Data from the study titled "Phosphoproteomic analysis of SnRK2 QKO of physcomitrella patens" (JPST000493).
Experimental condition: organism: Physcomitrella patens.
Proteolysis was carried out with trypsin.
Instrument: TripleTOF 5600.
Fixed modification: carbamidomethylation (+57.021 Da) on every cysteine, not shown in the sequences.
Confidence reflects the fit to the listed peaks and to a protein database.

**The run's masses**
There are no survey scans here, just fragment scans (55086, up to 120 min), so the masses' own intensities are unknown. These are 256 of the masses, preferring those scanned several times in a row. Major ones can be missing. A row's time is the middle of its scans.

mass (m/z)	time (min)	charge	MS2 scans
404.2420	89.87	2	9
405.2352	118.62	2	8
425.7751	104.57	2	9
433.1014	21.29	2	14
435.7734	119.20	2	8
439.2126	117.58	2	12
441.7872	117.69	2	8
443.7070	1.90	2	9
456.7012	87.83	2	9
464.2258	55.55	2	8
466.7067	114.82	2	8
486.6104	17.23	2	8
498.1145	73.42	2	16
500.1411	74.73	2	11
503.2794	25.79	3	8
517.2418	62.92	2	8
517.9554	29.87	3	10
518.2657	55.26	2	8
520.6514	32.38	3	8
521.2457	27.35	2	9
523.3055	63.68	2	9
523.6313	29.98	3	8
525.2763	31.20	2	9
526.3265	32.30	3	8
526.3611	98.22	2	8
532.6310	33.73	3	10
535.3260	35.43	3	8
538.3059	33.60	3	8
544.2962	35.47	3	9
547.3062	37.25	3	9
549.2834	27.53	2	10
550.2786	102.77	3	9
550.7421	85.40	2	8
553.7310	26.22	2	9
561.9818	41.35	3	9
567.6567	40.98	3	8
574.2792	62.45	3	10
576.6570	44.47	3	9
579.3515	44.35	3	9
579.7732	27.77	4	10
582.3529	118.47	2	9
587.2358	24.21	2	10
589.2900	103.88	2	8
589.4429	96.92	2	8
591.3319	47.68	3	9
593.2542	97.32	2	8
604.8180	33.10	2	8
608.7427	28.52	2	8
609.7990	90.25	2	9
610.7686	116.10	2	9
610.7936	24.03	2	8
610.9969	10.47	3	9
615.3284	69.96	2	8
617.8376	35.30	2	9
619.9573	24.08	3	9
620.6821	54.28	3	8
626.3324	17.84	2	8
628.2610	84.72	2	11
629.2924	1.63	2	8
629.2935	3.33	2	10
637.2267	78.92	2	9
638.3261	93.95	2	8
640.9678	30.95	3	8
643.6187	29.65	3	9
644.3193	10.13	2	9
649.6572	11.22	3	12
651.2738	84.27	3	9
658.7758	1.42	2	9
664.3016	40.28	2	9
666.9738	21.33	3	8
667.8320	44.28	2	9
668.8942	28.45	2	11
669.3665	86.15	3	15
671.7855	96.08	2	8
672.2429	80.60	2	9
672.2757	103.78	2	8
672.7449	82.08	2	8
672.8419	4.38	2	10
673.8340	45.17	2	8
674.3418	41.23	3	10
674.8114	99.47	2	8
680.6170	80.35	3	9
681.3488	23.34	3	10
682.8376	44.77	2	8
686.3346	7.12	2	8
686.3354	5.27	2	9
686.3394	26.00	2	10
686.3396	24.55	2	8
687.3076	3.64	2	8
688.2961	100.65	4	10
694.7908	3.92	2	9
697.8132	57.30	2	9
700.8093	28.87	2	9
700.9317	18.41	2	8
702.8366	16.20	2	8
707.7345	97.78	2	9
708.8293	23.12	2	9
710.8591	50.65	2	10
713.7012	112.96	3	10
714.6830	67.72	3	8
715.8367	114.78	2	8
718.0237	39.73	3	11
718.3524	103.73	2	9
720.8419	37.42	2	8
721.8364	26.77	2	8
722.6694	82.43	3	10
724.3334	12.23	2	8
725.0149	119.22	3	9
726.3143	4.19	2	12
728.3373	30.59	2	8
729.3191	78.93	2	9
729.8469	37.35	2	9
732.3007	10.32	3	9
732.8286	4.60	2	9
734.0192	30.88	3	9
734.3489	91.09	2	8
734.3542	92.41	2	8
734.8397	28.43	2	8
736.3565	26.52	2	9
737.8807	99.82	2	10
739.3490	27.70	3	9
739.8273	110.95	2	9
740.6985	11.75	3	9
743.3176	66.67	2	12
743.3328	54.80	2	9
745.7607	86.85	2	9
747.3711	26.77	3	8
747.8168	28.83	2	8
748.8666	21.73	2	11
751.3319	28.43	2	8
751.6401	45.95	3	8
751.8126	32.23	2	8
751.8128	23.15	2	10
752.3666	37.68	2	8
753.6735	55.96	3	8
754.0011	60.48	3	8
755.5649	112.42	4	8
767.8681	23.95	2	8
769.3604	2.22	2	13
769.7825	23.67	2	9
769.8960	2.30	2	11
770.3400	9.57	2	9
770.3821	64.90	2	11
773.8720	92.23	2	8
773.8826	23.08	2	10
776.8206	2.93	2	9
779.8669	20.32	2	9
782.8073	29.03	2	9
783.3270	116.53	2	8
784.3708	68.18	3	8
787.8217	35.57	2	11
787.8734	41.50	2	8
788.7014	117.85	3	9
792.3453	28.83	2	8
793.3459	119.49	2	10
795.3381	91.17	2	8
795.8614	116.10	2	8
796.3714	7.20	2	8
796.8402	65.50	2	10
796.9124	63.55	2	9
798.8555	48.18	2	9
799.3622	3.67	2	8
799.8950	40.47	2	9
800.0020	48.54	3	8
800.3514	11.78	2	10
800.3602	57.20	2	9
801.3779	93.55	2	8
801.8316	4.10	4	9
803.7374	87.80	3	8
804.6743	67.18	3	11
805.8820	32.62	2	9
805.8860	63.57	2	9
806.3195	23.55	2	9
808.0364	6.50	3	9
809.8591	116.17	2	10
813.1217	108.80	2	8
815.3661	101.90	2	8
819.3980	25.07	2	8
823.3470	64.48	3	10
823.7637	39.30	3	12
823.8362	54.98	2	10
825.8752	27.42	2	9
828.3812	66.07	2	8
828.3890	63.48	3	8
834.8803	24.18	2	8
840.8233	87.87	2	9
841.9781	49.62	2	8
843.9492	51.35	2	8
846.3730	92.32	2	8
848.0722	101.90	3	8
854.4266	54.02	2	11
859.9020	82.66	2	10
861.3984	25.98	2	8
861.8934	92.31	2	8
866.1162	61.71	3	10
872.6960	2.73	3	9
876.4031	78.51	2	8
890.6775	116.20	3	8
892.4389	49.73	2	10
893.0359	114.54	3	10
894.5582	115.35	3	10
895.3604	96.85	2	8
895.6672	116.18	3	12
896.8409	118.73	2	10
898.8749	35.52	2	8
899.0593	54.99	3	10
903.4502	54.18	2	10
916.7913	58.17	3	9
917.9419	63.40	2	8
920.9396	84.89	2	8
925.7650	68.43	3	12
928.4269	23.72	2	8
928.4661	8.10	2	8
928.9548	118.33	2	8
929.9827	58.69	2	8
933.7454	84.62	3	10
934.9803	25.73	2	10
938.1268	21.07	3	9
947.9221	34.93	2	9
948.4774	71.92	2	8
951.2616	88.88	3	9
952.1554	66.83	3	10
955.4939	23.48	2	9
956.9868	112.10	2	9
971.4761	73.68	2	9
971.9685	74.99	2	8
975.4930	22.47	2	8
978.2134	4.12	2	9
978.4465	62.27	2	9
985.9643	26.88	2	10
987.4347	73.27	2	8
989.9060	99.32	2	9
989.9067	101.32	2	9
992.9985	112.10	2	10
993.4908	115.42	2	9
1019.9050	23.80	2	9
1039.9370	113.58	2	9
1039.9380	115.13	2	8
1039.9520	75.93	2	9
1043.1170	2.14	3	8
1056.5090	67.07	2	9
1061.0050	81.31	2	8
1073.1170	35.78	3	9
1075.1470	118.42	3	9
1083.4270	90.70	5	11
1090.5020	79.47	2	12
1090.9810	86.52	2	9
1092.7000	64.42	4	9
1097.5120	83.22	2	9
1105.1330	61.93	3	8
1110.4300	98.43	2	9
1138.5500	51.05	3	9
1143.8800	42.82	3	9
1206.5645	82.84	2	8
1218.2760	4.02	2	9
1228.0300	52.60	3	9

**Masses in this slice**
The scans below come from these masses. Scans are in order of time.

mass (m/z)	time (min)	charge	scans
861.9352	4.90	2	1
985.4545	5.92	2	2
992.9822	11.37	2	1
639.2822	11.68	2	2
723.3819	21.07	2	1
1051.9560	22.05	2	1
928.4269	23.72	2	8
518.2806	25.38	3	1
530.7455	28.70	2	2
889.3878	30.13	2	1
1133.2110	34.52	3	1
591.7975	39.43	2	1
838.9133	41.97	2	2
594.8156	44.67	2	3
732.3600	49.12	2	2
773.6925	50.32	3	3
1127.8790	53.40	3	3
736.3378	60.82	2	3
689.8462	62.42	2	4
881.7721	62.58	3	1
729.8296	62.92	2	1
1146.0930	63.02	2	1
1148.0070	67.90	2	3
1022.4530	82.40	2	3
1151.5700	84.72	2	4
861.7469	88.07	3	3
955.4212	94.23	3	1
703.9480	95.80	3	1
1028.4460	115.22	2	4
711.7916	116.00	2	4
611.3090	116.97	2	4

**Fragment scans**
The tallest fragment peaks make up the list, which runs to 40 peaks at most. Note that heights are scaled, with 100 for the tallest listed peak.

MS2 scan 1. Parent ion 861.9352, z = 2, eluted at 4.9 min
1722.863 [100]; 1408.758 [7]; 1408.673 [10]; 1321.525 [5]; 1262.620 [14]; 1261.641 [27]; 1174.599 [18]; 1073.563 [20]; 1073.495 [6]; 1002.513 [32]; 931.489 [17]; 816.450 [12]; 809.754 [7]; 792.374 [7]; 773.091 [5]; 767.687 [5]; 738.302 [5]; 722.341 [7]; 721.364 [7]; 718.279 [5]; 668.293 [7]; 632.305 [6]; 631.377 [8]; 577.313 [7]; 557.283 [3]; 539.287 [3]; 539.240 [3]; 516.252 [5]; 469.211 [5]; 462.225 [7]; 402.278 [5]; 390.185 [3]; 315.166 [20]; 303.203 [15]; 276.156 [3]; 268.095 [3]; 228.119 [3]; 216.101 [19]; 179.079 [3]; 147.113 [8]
What each peak is:
y1	147.113
b2	216.101
y3	303.203
b3	315.166
y4	402.278
y6	631.377
b6-H2O	632.305
b7	721.364
b8	792.374
y8	816.450
y9	931.489
y10	1002.513
y11	1073.563
y12	1174.599
y13	1261.641
parent	1722.863
Call: SQVFSTAADGQTQVGVK (prob. 0.99)

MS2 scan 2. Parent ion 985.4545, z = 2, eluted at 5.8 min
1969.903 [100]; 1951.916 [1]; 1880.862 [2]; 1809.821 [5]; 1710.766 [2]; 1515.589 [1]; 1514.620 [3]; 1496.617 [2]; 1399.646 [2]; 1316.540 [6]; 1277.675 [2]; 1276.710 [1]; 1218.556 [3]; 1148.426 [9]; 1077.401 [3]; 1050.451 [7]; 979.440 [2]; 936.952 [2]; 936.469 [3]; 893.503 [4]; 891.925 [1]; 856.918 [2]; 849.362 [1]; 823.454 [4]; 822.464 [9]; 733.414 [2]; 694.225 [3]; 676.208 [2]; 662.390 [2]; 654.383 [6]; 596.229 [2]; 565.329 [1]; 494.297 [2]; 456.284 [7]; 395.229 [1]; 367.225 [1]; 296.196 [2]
What each peak is:
internal PVV	296.196
internal PTPV	395.229
y5	456.284
internal PTPVV	494.297
y7	654.383
b6-H2O	676.208
b6	694.225
y9	822.464
b19-H3PO4 2+	891.925
y10	893.503
parent-H3PO4 2+	936.469
b10-H3PO4	979.440
b11-H3PO4	1050.451
b10	1077.401
b11	1148.426
b13-H3PO4	1218.556
y14	1276.710
b13	1316.540
b15-H2O	1496.617
b15	1514.620
b17	1710.766
b18	1809.821
b19	1880.862
parent	1969.903
Call: NSS(+79.97)HSTPQSAAPAPTPVVAA (prob. 0.30) or NS(+79.97)SHSTPQSAAPAPTPVVAA (prob. 0.30) or NSSHST(+79.97)PQSAAPAPTPVVAA (prob. 0.15) or NSSHS(+79.97)TPQSAAPAPTPVVAA (prob. 0.10)
The fragments leave the site open.

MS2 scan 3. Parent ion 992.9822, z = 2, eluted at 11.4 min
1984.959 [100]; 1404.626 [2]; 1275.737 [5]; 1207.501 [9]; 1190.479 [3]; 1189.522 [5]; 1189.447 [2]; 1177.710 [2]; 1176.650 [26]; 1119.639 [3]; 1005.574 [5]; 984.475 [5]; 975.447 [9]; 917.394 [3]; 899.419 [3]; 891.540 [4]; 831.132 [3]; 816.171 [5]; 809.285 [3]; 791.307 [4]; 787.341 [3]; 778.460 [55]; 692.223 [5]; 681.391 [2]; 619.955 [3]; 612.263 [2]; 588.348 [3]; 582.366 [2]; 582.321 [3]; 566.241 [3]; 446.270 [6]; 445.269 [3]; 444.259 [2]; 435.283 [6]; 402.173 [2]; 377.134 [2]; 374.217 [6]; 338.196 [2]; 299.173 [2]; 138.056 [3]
What each peak is:
b6-H2O	692.223
y6	778.460
b7-H2O	791.307
y7	891.540
parent-NH3 2+	984.475
y8	1005.574
y9	1119.639
y10	1176.650
b11-NH3	1190.479
b11	1207.501
y11	1275.737
parent	1984.959
Call: EGNFDM(+15.99)VGNNIPVFFIR (prob. 0.90)

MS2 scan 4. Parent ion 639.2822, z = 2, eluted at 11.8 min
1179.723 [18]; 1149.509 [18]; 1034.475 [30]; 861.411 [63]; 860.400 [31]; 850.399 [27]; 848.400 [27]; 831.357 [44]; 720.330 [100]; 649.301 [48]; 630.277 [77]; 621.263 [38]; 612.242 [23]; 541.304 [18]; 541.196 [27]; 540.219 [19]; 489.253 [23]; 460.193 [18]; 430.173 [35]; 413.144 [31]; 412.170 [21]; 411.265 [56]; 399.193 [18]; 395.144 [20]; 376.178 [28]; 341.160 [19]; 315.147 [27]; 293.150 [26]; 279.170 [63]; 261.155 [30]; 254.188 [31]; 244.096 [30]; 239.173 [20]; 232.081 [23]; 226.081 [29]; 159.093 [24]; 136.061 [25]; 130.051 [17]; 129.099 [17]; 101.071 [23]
What each peak is:
a1	101.071
imm. W	159.093
b2-H2O	226.081
b2	244.096
y2	261.155
internal WQ	315.147
y3	376.178
b3-H2O	412.170
b3-NH3	413.144
b3	430.173
b4-H2O	540.219
b4-NH3	541.196
b5-NH3	612.242
parent-H2O 2+	630.277
y5	649.301
y6	720.330
y7-NH3	831.357
y7	848.400
y8	1034.475
y9	1149.509
Call: QDWQACLDNK (prob. 0.99)

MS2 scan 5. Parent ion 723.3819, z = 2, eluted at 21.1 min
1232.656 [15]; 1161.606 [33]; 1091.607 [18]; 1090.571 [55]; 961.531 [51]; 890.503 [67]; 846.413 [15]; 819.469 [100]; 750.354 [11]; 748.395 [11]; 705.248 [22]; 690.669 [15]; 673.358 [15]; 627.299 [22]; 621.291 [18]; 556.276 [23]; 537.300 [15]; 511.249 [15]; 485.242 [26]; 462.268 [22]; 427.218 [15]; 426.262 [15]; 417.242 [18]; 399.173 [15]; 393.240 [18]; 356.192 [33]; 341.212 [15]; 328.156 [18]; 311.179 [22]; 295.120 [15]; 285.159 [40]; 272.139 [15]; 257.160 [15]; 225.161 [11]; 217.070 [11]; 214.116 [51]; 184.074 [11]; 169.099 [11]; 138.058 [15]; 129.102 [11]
What each peak is:
y1-H2O	129.102
b3	214.116
a4	257.160
b4	285.159
b5	356.192
y11	1090.571
y12	1161.606
y13	1232.656
Call: AAAAAAASEALADSKK (prob. 0.60)

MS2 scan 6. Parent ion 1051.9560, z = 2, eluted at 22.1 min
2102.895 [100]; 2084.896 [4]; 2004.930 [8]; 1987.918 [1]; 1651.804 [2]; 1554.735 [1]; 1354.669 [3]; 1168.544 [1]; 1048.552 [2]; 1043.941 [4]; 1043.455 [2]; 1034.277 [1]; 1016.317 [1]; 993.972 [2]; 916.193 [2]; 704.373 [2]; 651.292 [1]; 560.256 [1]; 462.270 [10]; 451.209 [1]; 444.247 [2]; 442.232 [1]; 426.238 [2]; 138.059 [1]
What each peak is:
b13-H3PO4 2+	651.292
parent-NH3 2+	1043.455
y13	1354.669
y15	1554.735
y16	1651.804
parent	2102.895
Call: (+42.01)-GANS(+79.97)PAEGELDHVSGENAVK (prob. 0.60)

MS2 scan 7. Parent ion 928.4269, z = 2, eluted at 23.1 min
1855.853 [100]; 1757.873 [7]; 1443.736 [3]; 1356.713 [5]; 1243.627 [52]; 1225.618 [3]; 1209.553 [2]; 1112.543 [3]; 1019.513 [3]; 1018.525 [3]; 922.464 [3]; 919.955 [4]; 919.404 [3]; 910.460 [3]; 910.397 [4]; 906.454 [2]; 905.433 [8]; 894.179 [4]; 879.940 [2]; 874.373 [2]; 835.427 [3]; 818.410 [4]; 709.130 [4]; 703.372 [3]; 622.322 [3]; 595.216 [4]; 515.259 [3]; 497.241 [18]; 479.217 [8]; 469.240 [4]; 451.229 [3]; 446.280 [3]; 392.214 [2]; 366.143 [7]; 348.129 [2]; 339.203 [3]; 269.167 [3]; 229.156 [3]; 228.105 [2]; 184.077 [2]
What each peak is:
internal LPQ	339.203
b6-H2O	595.216
y11 2+	622.322
y6	703.372
y7	818.410
y8	905.433
parent-H2O 2+	919.404
y9	1018.525
y11-H2O	1225.618
y11	1243.627
y12	1356.713
y13	1443.736
parent	1855.853
Call: S(+79.97)SASSLPQLSDFSSLHI (prob. 0.40) or SSAS(+79.97)SLPQLSDFSSLHI (prob. 0.25) or SS(+79.97)ASSLPQLSDFSSLHI (prob. 0.20)
The fragments leave the site open.

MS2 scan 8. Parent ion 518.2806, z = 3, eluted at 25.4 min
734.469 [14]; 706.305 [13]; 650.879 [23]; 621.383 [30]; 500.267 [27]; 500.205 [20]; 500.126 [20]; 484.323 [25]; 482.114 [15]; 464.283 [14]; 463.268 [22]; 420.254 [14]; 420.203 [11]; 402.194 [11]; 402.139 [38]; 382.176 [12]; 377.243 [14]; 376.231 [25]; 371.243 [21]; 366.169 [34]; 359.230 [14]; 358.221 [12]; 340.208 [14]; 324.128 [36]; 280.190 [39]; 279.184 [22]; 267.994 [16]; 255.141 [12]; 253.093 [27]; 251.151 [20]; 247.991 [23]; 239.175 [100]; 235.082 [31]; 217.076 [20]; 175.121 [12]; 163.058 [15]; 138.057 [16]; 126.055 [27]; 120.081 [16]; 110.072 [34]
What each peak is:
imm. H	110.072
y1	175.121
b2-H2O	235.082
b2	253.093
y2-NH3	255.141
y6-NH3 2+	359.230
y3	371.243
y4	484.323
y5	621.383
y11 2+	650.879
y6	734.469
Call: DHPQNNLLHIVPR (prob. 0.99)

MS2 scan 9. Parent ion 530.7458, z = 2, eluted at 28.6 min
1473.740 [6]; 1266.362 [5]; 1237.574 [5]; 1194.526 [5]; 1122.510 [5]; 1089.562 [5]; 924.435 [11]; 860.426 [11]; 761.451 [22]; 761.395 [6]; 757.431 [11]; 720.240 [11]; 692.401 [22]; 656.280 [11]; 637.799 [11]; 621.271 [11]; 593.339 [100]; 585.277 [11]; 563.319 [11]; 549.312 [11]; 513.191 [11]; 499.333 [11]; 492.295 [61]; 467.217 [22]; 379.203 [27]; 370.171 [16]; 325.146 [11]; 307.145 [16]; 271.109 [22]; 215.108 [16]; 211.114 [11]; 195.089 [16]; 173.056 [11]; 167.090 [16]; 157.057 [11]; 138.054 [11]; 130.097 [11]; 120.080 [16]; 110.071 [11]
What each peak is:
imm. F	120.080
b3-H3PO4	271.109
b4-H3PO4	370.171
y3	379.203
y4	492.295
y5	593.339
y6	692.401
Call: S(+79.97)NSVTLFGR (prob. 0.60) or SNS(+79.97)VTLFGR (prob. 0.40)
The fragments leave the site open.

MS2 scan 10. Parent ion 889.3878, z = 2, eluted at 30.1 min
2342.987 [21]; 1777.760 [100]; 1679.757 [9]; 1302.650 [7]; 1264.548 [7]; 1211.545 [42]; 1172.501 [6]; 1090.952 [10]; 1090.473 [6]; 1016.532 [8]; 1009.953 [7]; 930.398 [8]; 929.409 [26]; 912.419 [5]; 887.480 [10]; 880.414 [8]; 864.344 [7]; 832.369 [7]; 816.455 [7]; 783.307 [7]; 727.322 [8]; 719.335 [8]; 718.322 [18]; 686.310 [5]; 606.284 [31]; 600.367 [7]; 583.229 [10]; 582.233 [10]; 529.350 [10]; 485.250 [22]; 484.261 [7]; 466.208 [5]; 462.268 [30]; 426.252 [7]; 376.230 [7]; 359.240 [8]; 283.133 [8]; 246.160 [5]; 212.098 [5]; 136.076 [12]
What each peak is:
imm. Y	136.076
y2	246.160
y3	359.240
y5	529.350
y8	816.455
b9-H3PO4	864.344
y9	887.480
y10	1016.532
parent	1777.760
Call: GASYS(+79.97)DTEASEAAVIAR (prob. 0.50) or GASYSDT(+79.97)EASEAAVIAR (prob. 0.15) or GAS(+79.97)YSDTEASEAAVIAR (prob. 0.15) or GASY(+79.97)SDTEASEAAVIAR (prob. 0.10)
The fragments leave the site open.

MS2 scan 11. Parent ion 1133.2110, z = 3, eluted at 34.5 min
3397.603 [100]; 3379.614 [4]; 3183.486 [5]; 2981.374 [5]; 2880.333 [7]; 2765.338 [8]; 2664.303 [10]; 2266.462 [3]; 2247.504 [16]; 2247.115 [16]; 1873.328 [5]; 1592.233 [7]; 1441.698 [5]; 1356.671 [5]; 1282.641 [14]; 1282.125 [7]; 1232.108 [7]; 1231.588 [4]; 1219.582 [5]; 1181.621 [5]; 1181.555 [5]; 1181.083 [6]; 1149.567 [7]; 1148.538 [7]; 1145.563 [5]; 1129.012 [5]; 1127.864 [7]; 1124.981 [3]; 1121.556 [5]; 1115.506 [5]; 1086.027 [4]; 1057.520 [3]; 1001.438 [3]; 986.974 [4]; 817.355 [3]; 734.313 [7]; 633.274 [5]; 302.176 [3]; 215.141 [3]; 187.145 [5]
What each peak is:
a2	187.145
b2	215.141
b3	302.176
b6	633.274
b7	734.313
b8-H2O	817.355
y17 2+	986.974
y20 2+	1145.563
y9	1148.538
y21 2+	1181.083
y10	1219.582
y22 2+	1231.588
y23 2+	1282.125
y11	1356.671
y29 2+	1592.233
y24	2664.303
y25	2765.338
y26	2880.333
y27	2981.374
y29	3183.486
parent	3397.603
Call: TISDTDTTTTAM(+15.99)AVFEVVAAHAPNEEYIVER (prob. 0.90)

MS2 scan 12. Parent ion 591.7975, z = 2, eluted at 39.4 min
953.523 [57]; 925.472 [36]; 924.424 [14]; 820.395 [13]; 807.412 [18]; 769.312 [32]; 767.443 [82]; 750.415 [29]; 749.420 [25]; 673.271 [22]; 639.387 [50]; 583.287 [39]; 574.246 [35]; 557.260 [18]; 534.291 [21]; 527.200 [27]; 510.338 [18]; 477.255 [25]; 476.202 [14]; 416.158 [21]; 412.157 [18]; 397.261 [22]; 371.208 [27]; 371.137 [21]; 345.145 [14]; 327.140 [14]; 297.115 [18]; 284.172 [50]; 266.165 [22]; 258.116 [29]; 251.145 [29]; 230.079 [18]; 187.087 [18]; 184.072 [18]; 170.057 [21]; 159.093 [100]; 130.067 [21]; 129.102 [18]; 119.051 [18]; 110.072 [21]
What each peak is:
imm. H	110.072
y1-H2O	129.102
imm. W	159.093
b2	230.079
y2-H2O	266.165
y2	284.172
y3	397.261
b3	416.158
y7 2+	477.255
y4	510.338
y8 2+	534.291
parent-NH3 2+	583.287
y5	639.387
y6-H2O	749.420
y6-NH3	750.415
y6	767.443
b6-NH3	769.312
y7	953.523
Call: DNWQELIHK (prob. 0.99)

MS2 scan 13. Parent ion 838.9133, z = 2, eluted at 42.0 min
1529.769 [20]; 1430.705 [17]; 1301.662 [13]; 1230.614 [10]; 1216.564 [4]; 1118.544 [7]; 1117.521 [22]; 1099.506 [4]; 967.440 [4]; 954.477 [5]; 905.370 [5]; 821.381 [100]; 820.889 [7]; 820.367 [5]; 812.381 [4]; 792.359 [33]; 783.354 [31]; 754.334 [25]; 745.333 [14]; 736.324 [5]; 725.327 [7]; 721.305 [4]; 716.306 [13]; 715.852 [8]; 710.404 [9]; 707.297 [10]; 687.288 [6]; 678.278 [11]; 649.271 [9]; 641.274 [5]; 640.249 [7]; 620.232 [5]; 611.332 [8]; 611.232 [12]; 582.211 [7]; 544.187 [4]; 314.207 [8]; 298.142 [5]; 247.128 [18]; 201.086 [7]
What each peak is:
y2	247.128
internal PAE	298.142
b3	314.207
b6	611.332
internal PAEVED	641.274
b7	710.404
y7-H2O	820.367
b9	954.477
y8	967.440
b10	1117.521
b11	1230.614
b12	1301.662
b13	1430.705
b14	1529.769
Call: VLTPAEVEDYLAEVE (prob. 0.99)

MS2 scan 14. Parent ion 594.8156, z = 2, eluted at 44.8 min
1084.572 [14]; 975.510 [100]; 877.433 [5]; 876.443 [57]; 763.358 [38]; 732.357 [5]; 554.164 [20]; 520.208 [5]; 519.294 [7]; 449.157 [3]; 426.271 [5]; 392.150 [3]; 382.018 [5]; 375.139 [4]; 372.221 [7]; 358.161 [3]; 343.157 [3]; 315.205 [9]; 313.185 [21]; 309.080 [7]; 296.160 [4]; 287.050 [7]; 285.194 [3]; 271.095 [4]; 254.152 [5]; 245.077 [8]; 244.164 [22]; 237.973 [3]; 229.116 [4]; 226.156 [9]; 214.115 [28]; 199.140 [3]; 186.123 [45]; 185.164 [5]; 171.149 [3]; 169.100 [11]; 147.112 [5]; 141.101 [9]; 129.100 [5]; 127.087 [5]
What each peak is:
y1-H2O	129.100
y1	147.112
a2	186.123
b2	214.115
y2-H2O	226.156
internal LD	229.116
y2	244.164
internal DE	245.077
a3	285.194
b3-NH3	296.160
b3	313.185
y3	315.205
internal LDE	358.161
y4	372.221
b4	426.271
y5	519.294
y7	763.358
y8	876.443
y9	975.510
Call: NVVLDEFGAPK (prob. 0.99)

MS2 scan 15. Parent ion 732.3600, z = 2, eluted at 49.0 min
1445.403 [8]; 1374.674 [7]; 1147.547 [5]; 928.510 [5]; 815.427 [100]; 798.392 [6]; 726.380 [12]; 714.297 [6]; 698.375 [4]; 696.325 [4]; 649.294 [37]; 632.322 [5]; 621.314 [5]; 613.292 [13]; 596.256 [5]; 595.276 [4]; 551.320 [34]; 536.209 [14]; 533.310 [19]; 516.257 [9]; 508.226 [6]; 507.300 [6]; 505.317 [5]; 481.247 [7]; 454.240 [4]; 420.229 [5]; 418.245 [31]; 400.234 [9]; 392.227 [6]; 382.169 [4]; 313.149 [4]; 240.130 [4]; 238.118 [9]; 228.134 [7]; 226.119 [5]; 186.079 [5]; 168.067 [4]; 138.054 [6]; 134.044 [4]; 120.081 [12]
What each peak is:
internal PQ	226.119
internal NL	228.134
internal PQS	313.149
b5	536.209
b6-H3PO4	551.320
internal PQSSVN	613.292
b6	649.294
y8-NH3	798.392
y8	815.427
y9	928.510
b11	1147.547
b13	1374.674
Call: VTS(+79.97)PALPQSSVNLA (prob. 0.65) or VT(+79.97)SPALPQSSVNLA (prob. 0.10)
The fragments leave the site open.

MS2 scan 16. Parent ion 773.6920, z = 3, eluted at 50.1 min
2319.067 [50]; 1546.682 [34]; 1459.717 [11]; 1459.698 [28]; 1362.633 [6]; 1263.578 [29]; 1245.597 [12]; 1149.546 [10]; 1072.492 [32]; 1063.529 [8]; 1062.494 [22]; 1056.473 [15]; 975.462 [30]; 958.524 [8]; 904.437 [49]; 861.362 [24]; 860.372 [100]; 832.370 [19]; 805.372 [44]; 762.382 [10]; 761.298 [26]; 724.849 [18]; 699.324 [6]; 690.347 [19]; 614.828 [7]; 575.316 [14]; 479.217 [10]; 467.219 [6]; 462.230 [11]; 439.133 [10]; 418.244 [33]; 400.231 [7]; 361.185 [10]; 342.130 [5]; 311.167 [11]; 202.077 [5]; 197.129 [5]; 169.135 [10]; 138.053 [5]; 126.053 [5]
What each peak is:
internal VP-CO	169.135
internal VP	197.129
y3	361.185
b3	439.133
y4	462.230
b9 2+	479.217
y5	575.316
y6	690.347
b14-H2O 2+	699.324
b7	761.298
b8-H3PO4	762.382
y7	805.372
a8	832.370
b8	860.372
y8	904.437
b10-H3PO4	958.524
y9	975.462
b10	1056.473
y10	1062.494
y11	1149.546
y12	1263.578
y13	1362.633
y14	1459.698
parent	2319.067
Call: DRS(+79.97)PPGAVPVNSSAVDDLTGER (prob. 0.99)

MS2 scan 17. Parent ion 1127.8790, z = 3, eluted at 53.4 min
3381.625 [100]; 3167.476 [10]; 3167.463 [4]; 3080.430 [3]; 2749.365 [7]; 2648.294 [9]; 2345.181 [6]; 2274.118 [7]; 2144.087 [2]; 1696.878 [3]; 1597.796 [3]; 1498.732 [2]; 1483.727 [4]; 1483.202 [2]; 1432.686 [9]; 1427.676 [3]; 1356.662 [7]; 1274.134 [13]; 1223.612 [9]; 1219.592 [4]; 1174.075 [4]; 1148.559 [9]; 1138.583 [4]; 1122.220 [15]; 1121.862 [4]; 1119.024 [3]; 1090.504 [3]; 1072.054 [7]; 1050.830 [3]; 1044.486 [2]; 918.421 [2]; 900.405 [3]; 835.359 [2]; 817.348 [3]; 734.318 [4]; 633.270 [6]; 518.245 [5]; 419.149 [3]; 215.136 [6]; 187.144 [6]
Compared with scan 11, this peptide measures about 16.00 Da lighter. Shared peaks include that scan's b2, b6, b7, y9, y10 and y11. Shifted by that mass, divided by the ion's charge: that scan's y22 2+ to 1223.612, y23 2+ to 1274.134, y24 to 2648.294, y25 to 2749.365, y29 to 3167.476.
What each peak is:
a2	187.144
b2	215.136
b5	518.245
b6	633.270
b7	734.318
b8-H2O	817.348
b8	835.359
b9-H2O	918.421
y19 2+	1072.054
b11-H2O	1090.504
parent-H2O 3+	1121.862
parent-NH3 3+	1122.220
y9	1148.559
y10	1219.592
y22 2+	1223.612
y23 2+	1274.134
y11	1356.662
y12	1427.676
y26 2+	1432.686
y27 2+	1483.202
y13	1498.732
y14	1597.796
y15	1696.878
y20	2274.118
y21	2345.181
y24	2648.294
y25	2749.365
y28	3080.430
y29	3167.476
parent	3381.625
Call: TISDTDTTTTAMAVFEVVAAHAPNEEYIVER (prob. 0.99)

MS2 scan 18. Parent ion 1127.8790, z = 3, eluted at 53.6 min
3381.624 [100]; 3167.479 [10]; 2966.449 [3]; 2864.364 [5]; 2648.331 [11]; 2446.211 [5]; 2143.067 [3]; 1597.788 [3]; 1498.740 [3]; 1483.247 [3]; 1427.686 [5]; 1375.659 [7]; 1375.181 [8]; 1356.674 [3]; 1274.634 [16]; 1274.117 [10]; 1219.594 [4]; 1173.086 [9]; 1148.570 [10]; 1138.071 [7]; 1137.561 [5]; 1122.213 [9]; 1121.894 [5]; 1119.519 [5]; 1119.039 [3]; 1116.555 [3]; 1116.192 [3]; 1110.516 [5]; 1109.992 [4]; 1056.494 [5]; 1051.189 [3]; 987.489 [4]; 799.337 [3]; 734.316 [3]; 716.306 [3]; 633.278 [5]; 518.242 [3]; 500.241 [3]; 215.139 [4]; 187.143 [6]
The same precursor as scan 17 and at about the same time. Recurring here: scan 17's y10, y11, y12, y13, y14, y23 2+, y24 and y29.
What each peak is:
a2	187.143
b2	215.139
b5-H2O	500.241
b5	518.242
b6	633.278
b7-H2O	716.306
b7	734.316
y29 3+	1056.494
parent-H2O 3+	1121.894
parent-NH3 3+	1122.213
y20 2+	1137.561
y20 2+ iso1	1138.071
y9	1148.570
y21 2+	1173.086
y10	1219.594
y23 2+	1274.117
y11	1356.674
y25 2+	1375.181
y12	1427.686
y13	1498.740
y14	1597.788
y19	2143.067
y22	2446.211
y24	2648.331
y26	2864.364
y29	3167.479
parent	3381.624
Call: TISDTDTTTTAMAVFEVVAAHAPNEEYIVER (prob. 0.99)

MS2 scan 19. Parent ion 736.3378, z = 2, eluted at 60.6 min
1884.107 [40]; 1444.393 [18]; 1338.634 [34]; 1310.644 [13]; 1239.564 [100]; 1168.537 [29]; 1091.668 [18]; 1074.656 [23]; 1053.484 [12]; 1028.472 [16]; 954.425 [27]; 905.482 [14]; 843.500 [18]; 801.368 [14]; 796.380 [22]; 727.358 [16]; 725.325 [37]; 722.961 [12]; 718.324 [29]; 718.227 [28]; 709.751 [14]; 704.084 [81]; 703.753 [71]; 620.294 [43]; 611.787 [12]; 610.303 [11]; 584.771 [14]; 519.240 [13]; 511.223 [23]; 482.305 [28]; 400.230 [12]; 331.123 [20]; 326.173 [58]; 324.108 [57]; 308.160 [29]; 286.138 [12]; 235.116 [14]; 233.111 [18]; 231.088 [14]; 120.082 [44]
What each peak is:
imm. F	120.082
y2	233.111
y3-H2O	286.138
b3	331.123
b10 2+	584.771
internal PHFEV	610.303
b11 2+	620.294
internal PHFEVD	725.325
b8	954.425
y9	1028.472
b9	1053.484
b10	1168.537
b11	1239.564
a12	1310.644
b12	1338.634
Call: SDQLPHFEVDAVD (prob. 0.99)

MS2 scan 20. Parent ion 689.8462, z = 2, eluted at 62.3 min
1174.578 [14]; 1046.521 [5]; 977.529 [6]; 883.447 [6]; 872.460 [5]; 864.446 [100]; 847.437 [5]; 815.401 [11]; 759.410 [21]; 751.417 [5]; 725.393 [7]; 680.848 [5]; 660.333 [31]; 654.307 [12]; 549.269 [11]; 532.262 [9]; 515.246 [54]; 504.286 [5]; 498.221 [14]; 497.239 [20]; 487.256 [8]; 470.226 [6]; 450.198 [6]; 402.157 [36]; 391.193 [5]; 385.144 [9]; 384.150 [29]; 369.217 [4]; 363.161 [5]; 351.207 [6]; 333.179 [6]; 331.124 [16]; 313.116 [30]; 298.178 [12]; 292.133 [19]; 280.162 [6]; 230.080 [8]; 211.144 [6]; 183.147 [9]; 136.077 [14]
What each peak is:
imm. Y	136.077
internal LP-CO	183.147
internal LP	211.144
b2	230.080
internal PIS	298.178
b3-H2O	313.116
b3	331.124
y3	333.179
b4-H2O	384.150
b4	402.157
internal SAYQ	450.198
b5-H2O	497.239
b5-NH3	498.221
b5	515.246
y5-H2O	549.269
y6	654.307
internal PISAYQ	660.333
parent-H2O 2+	680.848
b7	725.393
y8	864.446
b9	883.447
y9	977.529
b10	1046.521
b11	1174.578
Call: DNTALPISAYQVS (prob. 0.99)

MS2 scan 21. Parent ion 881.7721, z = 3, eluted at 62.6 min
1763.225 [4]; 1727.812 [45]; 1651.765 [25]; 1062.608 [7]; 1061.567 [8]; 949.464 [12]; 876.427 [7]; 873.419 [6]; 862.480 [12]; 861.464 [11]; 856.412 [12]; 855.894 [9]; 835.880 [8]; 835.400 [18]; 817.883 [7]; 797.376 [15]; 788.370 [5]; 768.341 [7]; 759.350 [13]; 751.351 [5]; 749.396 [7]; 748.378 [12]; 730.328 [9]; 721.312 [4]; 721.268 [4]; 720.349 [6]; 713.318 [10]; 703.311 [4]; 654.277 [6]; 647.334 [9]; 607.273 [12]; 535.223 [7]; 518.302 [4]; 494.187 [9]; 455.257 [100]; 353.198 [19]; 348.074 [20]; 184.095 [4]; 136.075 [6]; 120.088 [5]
What each peak is:
imm. Y	136.075
b4	494.187
y5	518.302
b5	607.273
y6	647.334
b6	720.349
y7	748.378
b7	835.400
y8	861.464
y10	1061.567
b15-H2O	1651.765
Call: SDYQLIDISEDGFVSLLTENGVTK (prob. 0.90)

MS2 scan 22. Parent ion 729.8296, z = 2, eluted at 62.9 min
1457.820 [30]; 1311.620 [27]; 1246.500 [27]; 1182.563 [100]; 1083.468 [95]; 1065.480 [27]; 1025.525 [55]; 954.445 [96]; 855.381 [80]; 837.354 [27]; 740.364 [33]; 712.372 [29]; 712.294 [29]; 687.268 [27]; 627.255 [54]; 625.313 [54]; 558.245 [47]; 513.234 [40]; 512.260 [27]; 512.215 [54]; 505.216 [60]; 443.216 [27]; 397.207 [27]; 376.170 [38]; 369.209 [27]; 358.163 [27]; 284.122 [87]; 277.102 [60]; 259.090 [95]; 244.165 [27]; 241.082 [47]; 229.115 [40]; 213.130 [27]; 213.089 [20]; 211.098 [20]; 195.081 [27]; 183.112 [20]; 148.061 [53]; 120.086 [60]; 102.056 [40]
What each peak is:
imm. E	102.056
y1	148.061
internal DP	213.089
b2	229.115
y2-H2O	259.090
y2	277.102
internal DPA	284.122
y3-H2O	358.163
y3	376.170
b4	397.207
internal LDDV	443.216
y4	505.216
b6	625.313
b8-H2O	837.354
b8	855.381
b9	954.445
b10-H2O	1065.480
b10	1083.468
b11	1182.563
b12	1311.620
Call: IDPADLDDVEVEE (prob. 0.99)

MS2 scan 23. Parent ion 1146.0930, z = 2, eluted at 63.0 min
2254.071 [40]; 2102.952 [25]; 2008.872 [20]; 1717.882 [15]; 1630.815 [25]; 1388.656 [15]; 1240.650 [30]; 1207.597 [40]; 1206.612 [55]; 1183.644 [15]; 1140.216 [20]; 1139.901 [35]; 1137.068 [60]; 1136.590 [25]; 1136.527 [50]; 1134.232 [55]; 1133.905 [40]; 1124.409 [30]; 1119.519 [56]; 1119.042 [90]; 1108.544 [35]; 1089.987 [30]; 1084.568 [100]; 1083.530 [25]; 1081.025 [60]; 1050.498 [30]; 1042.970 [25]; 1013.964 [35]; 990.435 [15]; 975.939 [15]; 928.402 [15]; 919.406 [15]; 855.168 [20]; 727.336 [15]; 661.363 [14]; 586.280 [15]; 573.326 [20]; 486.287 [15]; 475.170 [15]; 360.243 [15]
What each peak is:
y4	486.287
y5	573.326
b6	661.363
b9	1050.498
y9	1084.568
parent-H2O 2+	1136.590
parent-NH3 2+	1137.068
y10	1183.644
b11	1206.612
y11	1240.650
b15	1717.882
Call: EAILYAIEM(+15.99)GVPDLWSPELK as its M+1 isotope (prob. 0.45)

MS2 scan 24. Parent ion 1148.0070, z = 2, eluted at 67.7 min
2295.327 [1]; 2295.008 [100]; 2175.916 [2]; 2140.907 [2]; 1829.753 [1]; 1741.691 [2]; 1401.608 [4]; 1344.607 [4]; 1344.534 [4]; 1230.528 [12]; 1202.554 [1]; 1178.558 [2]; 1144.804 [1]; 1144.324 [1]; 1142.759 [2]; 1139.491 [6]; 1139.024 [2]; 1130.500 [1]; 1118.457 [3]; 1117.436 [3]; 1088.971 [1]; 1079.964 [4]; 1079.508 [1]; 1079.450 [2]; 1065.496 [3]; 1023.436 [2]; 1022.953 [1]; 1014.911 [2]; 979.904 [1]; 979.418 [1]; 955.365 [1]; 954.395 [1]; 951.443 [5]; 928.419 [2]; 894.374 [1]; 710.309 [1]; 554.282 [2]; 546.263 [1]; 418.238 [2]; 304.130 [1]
What each peak is:
y5	554.282
b6	710.309
y9	951.443
b8	954.395
b17-H2O 2+	979.418
b17-NH3 2+	979.904
b18-NH3 2+	1023.436
y10	1065.496
b19-NH3 2+	1079.964
y19-NH3 2+	1088.971
b9	1117.436
parent-NH3 2+	1139.491
y11	1178.558
b10	1230.528
b12	1401.608
b19	2175.916
parent	2295.008
Call: TEDINHEDYLNGPNESFSIT (prob. 0.90)

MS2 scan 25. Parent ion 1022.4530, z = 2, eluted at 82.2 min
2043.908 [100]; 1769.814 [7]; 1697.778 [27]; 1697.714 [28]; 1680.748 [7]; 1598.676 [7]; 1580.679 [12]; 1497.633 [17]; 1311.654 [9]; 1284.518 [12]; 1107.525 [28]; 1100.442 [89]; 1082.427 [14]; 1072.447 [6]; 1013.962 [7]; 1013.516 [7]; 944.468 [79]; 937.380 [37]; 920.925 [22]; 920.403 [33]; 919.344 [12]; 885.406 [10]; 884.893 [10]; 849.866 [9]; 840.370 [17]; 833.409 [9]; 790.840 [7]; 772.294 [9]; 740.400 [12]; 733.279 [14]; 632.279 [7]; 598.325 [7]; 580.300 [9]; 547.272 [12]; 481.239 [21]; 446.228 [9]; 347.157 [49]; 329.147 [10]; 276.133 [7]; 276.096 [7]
What each peak is:
b3	276.096
y4-H2O	329.147
y4	347.157
y5	446.228
y6	547.272
b8	733.279
b9-H2O	772.294
b10-H2O	919.344
b10	937.380
y10	944.468
a11	1072.447
b11-H2O	1082.427
b11	1100.442
y11	1107.525
b13	1284.518
b15	1497.633
b16-H2O	1580.679
b16	1598.676
b17-NH3	1680.748
b17	1697.778
parent	2043.908
Call: M(+15.99)GADDGGLGFYPSNVTVAAGE (prob. 0.90)

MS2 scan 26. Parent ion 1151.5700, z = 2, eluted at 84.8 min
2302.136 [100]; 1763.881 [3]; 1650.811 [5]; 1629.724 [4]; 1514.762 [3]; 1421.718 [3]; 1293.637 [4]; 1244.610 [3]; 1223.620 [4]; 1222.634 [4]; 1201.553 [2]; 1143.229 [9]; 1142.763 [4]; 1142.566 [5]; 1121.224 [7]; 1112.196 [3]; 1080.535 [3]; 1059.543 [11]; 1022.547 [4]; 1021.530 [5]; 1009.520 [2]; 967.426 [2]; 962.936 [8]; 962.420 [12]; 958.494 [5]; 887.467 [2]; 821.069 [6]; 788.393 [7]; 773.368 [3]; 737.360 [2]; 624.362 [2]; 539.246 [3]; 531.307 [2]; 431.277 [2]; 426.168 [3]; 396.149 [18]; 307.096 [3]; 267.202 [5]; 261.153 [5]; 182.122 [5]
What each peak is:
y2	261.153
b3	426.168
b4	539.246
y8	788.393
y9	887.467
y10	958.494
y11	1059.543
b9	1080.535
parent-H2O 2+	1142.566
y13	1293.637
y14	1421.718
b13	1514.762
y16	1650.811
y17	1763.881
parent	2302.136
Call: FDYILTQQAYTAVDNGAAVNK (prob. 0.99)

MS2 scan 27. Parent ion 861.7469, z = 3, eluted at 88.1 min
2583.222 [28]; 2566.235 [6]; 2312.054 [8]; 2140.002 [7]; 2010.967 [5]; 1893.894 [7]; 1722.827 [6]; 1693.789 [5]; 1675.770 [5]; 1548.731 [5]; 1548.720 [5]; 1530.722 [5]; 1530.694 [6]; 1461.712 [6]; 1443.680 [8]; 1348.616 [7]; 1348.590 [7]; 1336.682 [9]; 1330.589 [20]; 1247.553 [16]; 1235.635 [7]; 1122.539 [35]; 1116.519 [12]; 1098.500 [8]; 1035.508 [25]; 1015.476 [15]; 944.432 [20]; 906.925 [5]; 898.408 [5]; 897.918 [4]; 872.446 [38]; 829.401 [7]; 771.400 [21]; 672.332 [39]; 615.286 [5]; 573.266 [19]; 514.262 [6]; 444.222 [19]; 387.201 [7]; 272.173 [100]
What each peak is:
y2	272.173
y3	387.201
y4	444.222
b4	514.262
y5	573.266
b11-H2O 2+	615.286
y6	672.332
y7	771.400
b7	829.401
y8	872.446
b16-H2O 2+	897.918
b16-NH3 2+	898.408
b16 2+	906.925
b8	944.432
b9	1015.476
y9	1035.508
b10-H2O	1098.500
b10	1116.519
y10	1122.539
y11	1235.635
b11	1247.553
b12-H2O	1330.589
y12	1336.682
b12	1348.616
b13-H2O	1443.680
b13	1461.712
b14-H2O	1530.722
b14	1548.720
b15-H2O	1693.789
b17-H2O	1893.894
b18	2010.967
b19	2140.002
b21	2312.054
parent	2583.222
Call: ERLDTVDDATMTLSYTVVEGDPR (prob. 0.99)

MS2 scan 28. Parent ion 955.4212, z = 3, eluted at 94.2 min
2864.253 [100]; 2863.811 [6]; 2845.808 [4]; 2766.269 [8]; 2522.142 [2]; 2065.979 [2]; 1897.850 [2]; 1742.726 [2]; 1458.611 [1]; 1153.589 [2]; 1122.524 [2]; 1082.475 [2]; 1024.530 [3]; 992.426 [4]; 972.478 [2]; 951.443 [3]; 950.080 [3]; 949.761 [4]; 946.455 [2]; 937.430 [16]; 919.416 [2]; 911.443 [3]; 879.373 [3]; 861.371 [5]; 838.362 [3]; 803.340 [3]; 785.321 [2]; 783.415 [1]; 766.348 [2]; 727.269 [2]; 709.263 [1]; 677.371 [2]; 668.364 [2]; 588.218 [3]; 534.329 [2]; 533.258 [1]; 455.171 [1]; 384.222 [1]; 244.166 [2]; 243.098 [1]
What each peak is:
b2	243.098
y2	244.166
y4-H3PO4	384.222
b4-H2O	455.171
b5	588.218
y7-H3PO4	668.364
y7	766.348
y8-H3PO4	783.415
b7	838.362
y9-H3PO4	911.443
b15-H2O 2+	919.416
parent-NH3 3+	949.761
b8	951.443
b16 2+	992.426
y10-H3PO4	1024.530
y18 2+	1082.475
y10	1122.524
y11-H3PO4	1153.589
b12-H2O	1458.611
b14	1742.726
y18-H3PO4	2065.979
parent	2864.253
Call: (+42.01)-AETEDLHLTCYTHEIQDGLNAS(+79.97)PK (prob. 0.99)

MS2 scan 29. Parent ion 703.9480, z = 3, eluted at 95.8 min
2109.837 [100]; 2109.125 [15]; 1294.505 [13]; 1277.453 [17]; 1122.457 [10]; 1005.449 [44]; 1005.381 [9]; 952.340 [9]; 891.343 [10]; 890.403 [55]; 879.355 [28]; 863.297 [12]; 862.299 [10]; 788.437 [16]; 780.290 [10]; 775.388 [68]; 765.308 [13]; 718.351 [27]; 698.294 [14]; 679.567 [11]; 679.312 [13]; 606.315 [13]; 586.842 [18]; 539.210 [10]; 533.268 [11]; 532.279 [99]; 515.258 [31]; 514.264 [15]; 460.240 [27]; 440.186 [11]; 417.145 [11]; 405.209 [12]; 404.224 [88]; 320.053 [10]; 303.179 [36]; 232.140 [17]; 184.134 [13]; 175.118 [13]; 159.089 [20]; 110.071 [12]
What each peak is:
imm. H	110.071
imm. W	159.089
y1	175.118
y2	232.140
y3	303.179
y4	404.224
b9-H3PO4 2+	440.186
y5-H2O	514.264
y5-NH3	515.258
y5	532.279
y6	718.351
b8-H3PO4	765.308
y7	775.388
b8	863.297
b9-H3PO4	879.355
y8	890.403
y9	1005.449
b11-H3PO4	1122.457
b13-H3PO4	1294.505
Call: VAS(+79.97)THGDDNQDDGWQTAGR (prob. 0.70) or VAST(+79.97)HGDDNQDDGWQTAGR (prob. 0.30)
The fragments leave the site open.

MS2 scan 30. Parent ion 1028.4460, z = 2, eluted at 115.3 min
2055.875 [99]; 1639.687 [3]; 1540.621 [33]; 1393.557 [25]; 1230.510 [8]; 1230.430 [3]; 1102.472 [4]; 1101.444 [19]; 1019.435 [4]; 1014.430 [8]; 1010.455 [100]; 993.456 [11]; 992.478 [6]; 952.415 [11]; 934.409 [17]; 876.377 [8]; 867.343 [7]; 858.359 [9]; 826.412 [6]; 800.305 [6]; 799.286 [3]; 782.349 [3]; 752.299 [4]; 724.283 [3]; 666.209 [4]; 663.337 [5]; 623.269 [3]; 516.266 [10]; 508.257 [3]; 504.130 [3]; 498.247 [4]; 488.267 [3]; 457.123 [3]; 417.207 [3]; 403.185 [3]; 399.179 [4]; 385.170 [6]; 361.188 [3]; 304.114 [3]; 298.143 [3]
What each peak is:
b3-H2O	298.143
internal SDT	304.114
y3	361.188
internal SDTV	403.185
b5-H2O	498.247
y4	508.257
b5	516.266
y5	623.269
b6	663.337
b7	826.412
y7	867.343
y8	1014.430
parent-H2O 2+	1019.435
y9	1101.444
y10	1230.510
y11	1393.557
y12	1540.621
y13	1639.687
parent	2055.875
Call: LSDTVFYESFDEDFEGR (prob. 0.99)

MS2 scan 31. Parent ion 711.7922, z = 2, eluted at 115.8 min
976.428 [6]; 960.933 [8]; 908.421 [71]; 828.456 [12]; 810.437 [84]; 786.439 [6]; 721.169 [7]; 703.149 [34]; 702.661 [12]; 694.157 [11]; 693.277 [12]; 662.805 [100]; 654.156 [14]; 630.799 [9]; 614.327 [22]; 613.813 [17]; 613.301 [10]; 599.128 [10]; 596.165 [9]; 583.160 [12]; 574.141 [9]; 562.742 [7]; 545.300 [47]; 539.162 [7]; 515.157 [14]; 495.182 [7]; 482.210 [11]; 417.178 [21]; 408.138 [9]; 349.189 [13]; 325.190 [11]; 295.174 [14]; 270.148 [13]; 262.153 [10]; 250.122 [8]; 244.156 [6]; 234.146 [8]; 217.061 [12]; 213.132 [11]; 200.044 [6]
What each peak is:
y2	262.153
b3-H3PO4	270.148
y3	349.189
b4-H3PO4	417.178
b4	515.157
y5	545.300
y10-H3PO4 2+	562.742
b6-H3PO4	613.301
y6-H3PO4	614.327
parent-H3PO4 2+	662.805
b6-H2O	693.277
y8-H3PO4	810.437
y8	908.421
b9-H3PO4	976.428
Call: SIS(+79.97)M(+15.99)PVS(+79.97)PVSSR (prob. 0.85) or S(+79.97)ISM(+15.99)PVS(+79.97)PVSSR (prob. 0.10)
The fragments leave the site open.

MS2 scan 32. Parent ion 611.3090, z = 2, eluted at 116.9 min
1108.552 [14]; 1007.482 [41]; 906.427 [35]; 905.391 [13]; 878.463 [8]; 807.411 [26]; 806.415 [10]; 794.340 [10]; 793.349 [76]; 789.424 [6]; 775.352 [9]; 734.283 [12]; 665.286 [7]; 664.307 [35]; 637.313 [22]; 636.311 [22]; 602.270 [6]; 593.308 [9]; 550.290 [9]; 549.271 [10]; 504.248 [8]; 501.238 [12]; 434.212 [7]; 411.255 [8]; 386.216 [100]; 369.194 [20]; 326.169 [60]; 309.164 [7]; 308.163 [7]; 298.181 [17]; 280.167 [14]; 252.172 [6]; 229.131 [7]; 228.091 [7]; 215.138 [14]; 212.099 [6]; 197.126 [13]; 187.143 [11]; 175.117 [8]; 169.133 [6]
What each peak is:
y1	175.117
a2	187.143
b2-H2O	197.126
b2	215.138
b3-H2O	298.181
y3-NH3	369.194
y3	386.216
b4-H2O	411.255
y4	501.238
y8 2+	504.248
y5	664.307
y6-H2O	775.352
y6	793.349
y7	906.427
y8	1007.482
Call: ITTIEYDPNR (prob. 0.99)

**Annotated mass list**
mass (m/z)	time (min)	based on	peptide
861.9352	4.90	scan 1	SQVFSTAADGQTQVGVK
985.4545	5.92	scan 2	NSS(+79.97)HSTPQSAAPAPTPVVAA (site uncertain)
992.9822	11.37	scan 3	EGNFDM(+15.99)VGNNIPVFFIR
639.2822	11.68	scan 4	QDWQACLDNK
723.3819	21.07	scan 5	AAAAAAASEALADSKK (uncertain)
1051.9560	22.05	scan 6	(+42.01)-GANS(+79.97)PAEGELDHVSGENAVK (uncertain)
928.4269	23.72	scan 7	S(+79.97)SASSLPQLSDFSSLHI (site uncertain)
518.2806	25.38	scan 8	DHPQNNLLHIVPR
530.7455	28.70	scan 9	S(+79.97)NSVTLFGR (site uncertain)
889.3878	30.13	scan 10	GASYS(+79.97)DTEASEAAVIAR (site uncertain)
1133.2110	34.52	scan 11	TISDTDTTTTAM(+15.99)AVFEVVAAHAPNEEYIVER
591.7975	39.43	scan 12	DNWQELIHK
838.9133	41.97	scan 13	VLTPAEVEDYLAEVE
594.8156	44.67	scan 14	NVVLDEFGAPK
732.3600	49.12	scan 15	VTS(+79.97)PALPQSSVNLA (uncertain)
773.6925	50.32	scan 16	DRS(+79.97)PPGAVPVNSSAVDDLTGER
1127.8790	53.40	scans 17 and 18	TISDTDTTTTAMAVFEVVAAHAPNEEYIVER
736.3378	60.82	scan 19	SDQLPHFEVDAVD
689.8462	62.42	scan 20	DNTALPISAYQVS
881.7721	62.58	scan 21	SDYQLIDISEDGFVSLLTENGVTK
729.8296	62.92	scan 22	IDPADLDDVEVEE
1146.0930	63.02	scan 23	EAILYAIEM(+15.99)GVPDLWSPELK as its M+1 isotope (only a guess)
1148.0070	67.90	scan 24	TEDINHEDYLNGPNESFSIT
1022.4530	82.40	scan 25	M(+15.99)GADDGGLGFYPSNVTVAAGE
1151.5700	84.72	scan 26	FDYILTQQAYTAVDNGAAVNK
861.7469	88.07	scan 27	ERLDTVDDATMTLSYTVVEGDPR
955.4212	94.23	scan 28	(+42.01)-AETEDLHLTCYTHEIQDGLNAS(+79.97)PK
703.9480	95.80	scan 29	VAS(+79.97)THGDDNQDDGWQTAGR (site uncertain)
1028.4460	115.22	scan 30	LSDTVFYESFDEDFEGR
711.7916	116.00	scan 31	SIS(+79.97)M(+15.99)PVS(+79.97)PVSSR (site uncertain)
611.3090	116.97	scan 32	ITTIEYDPNR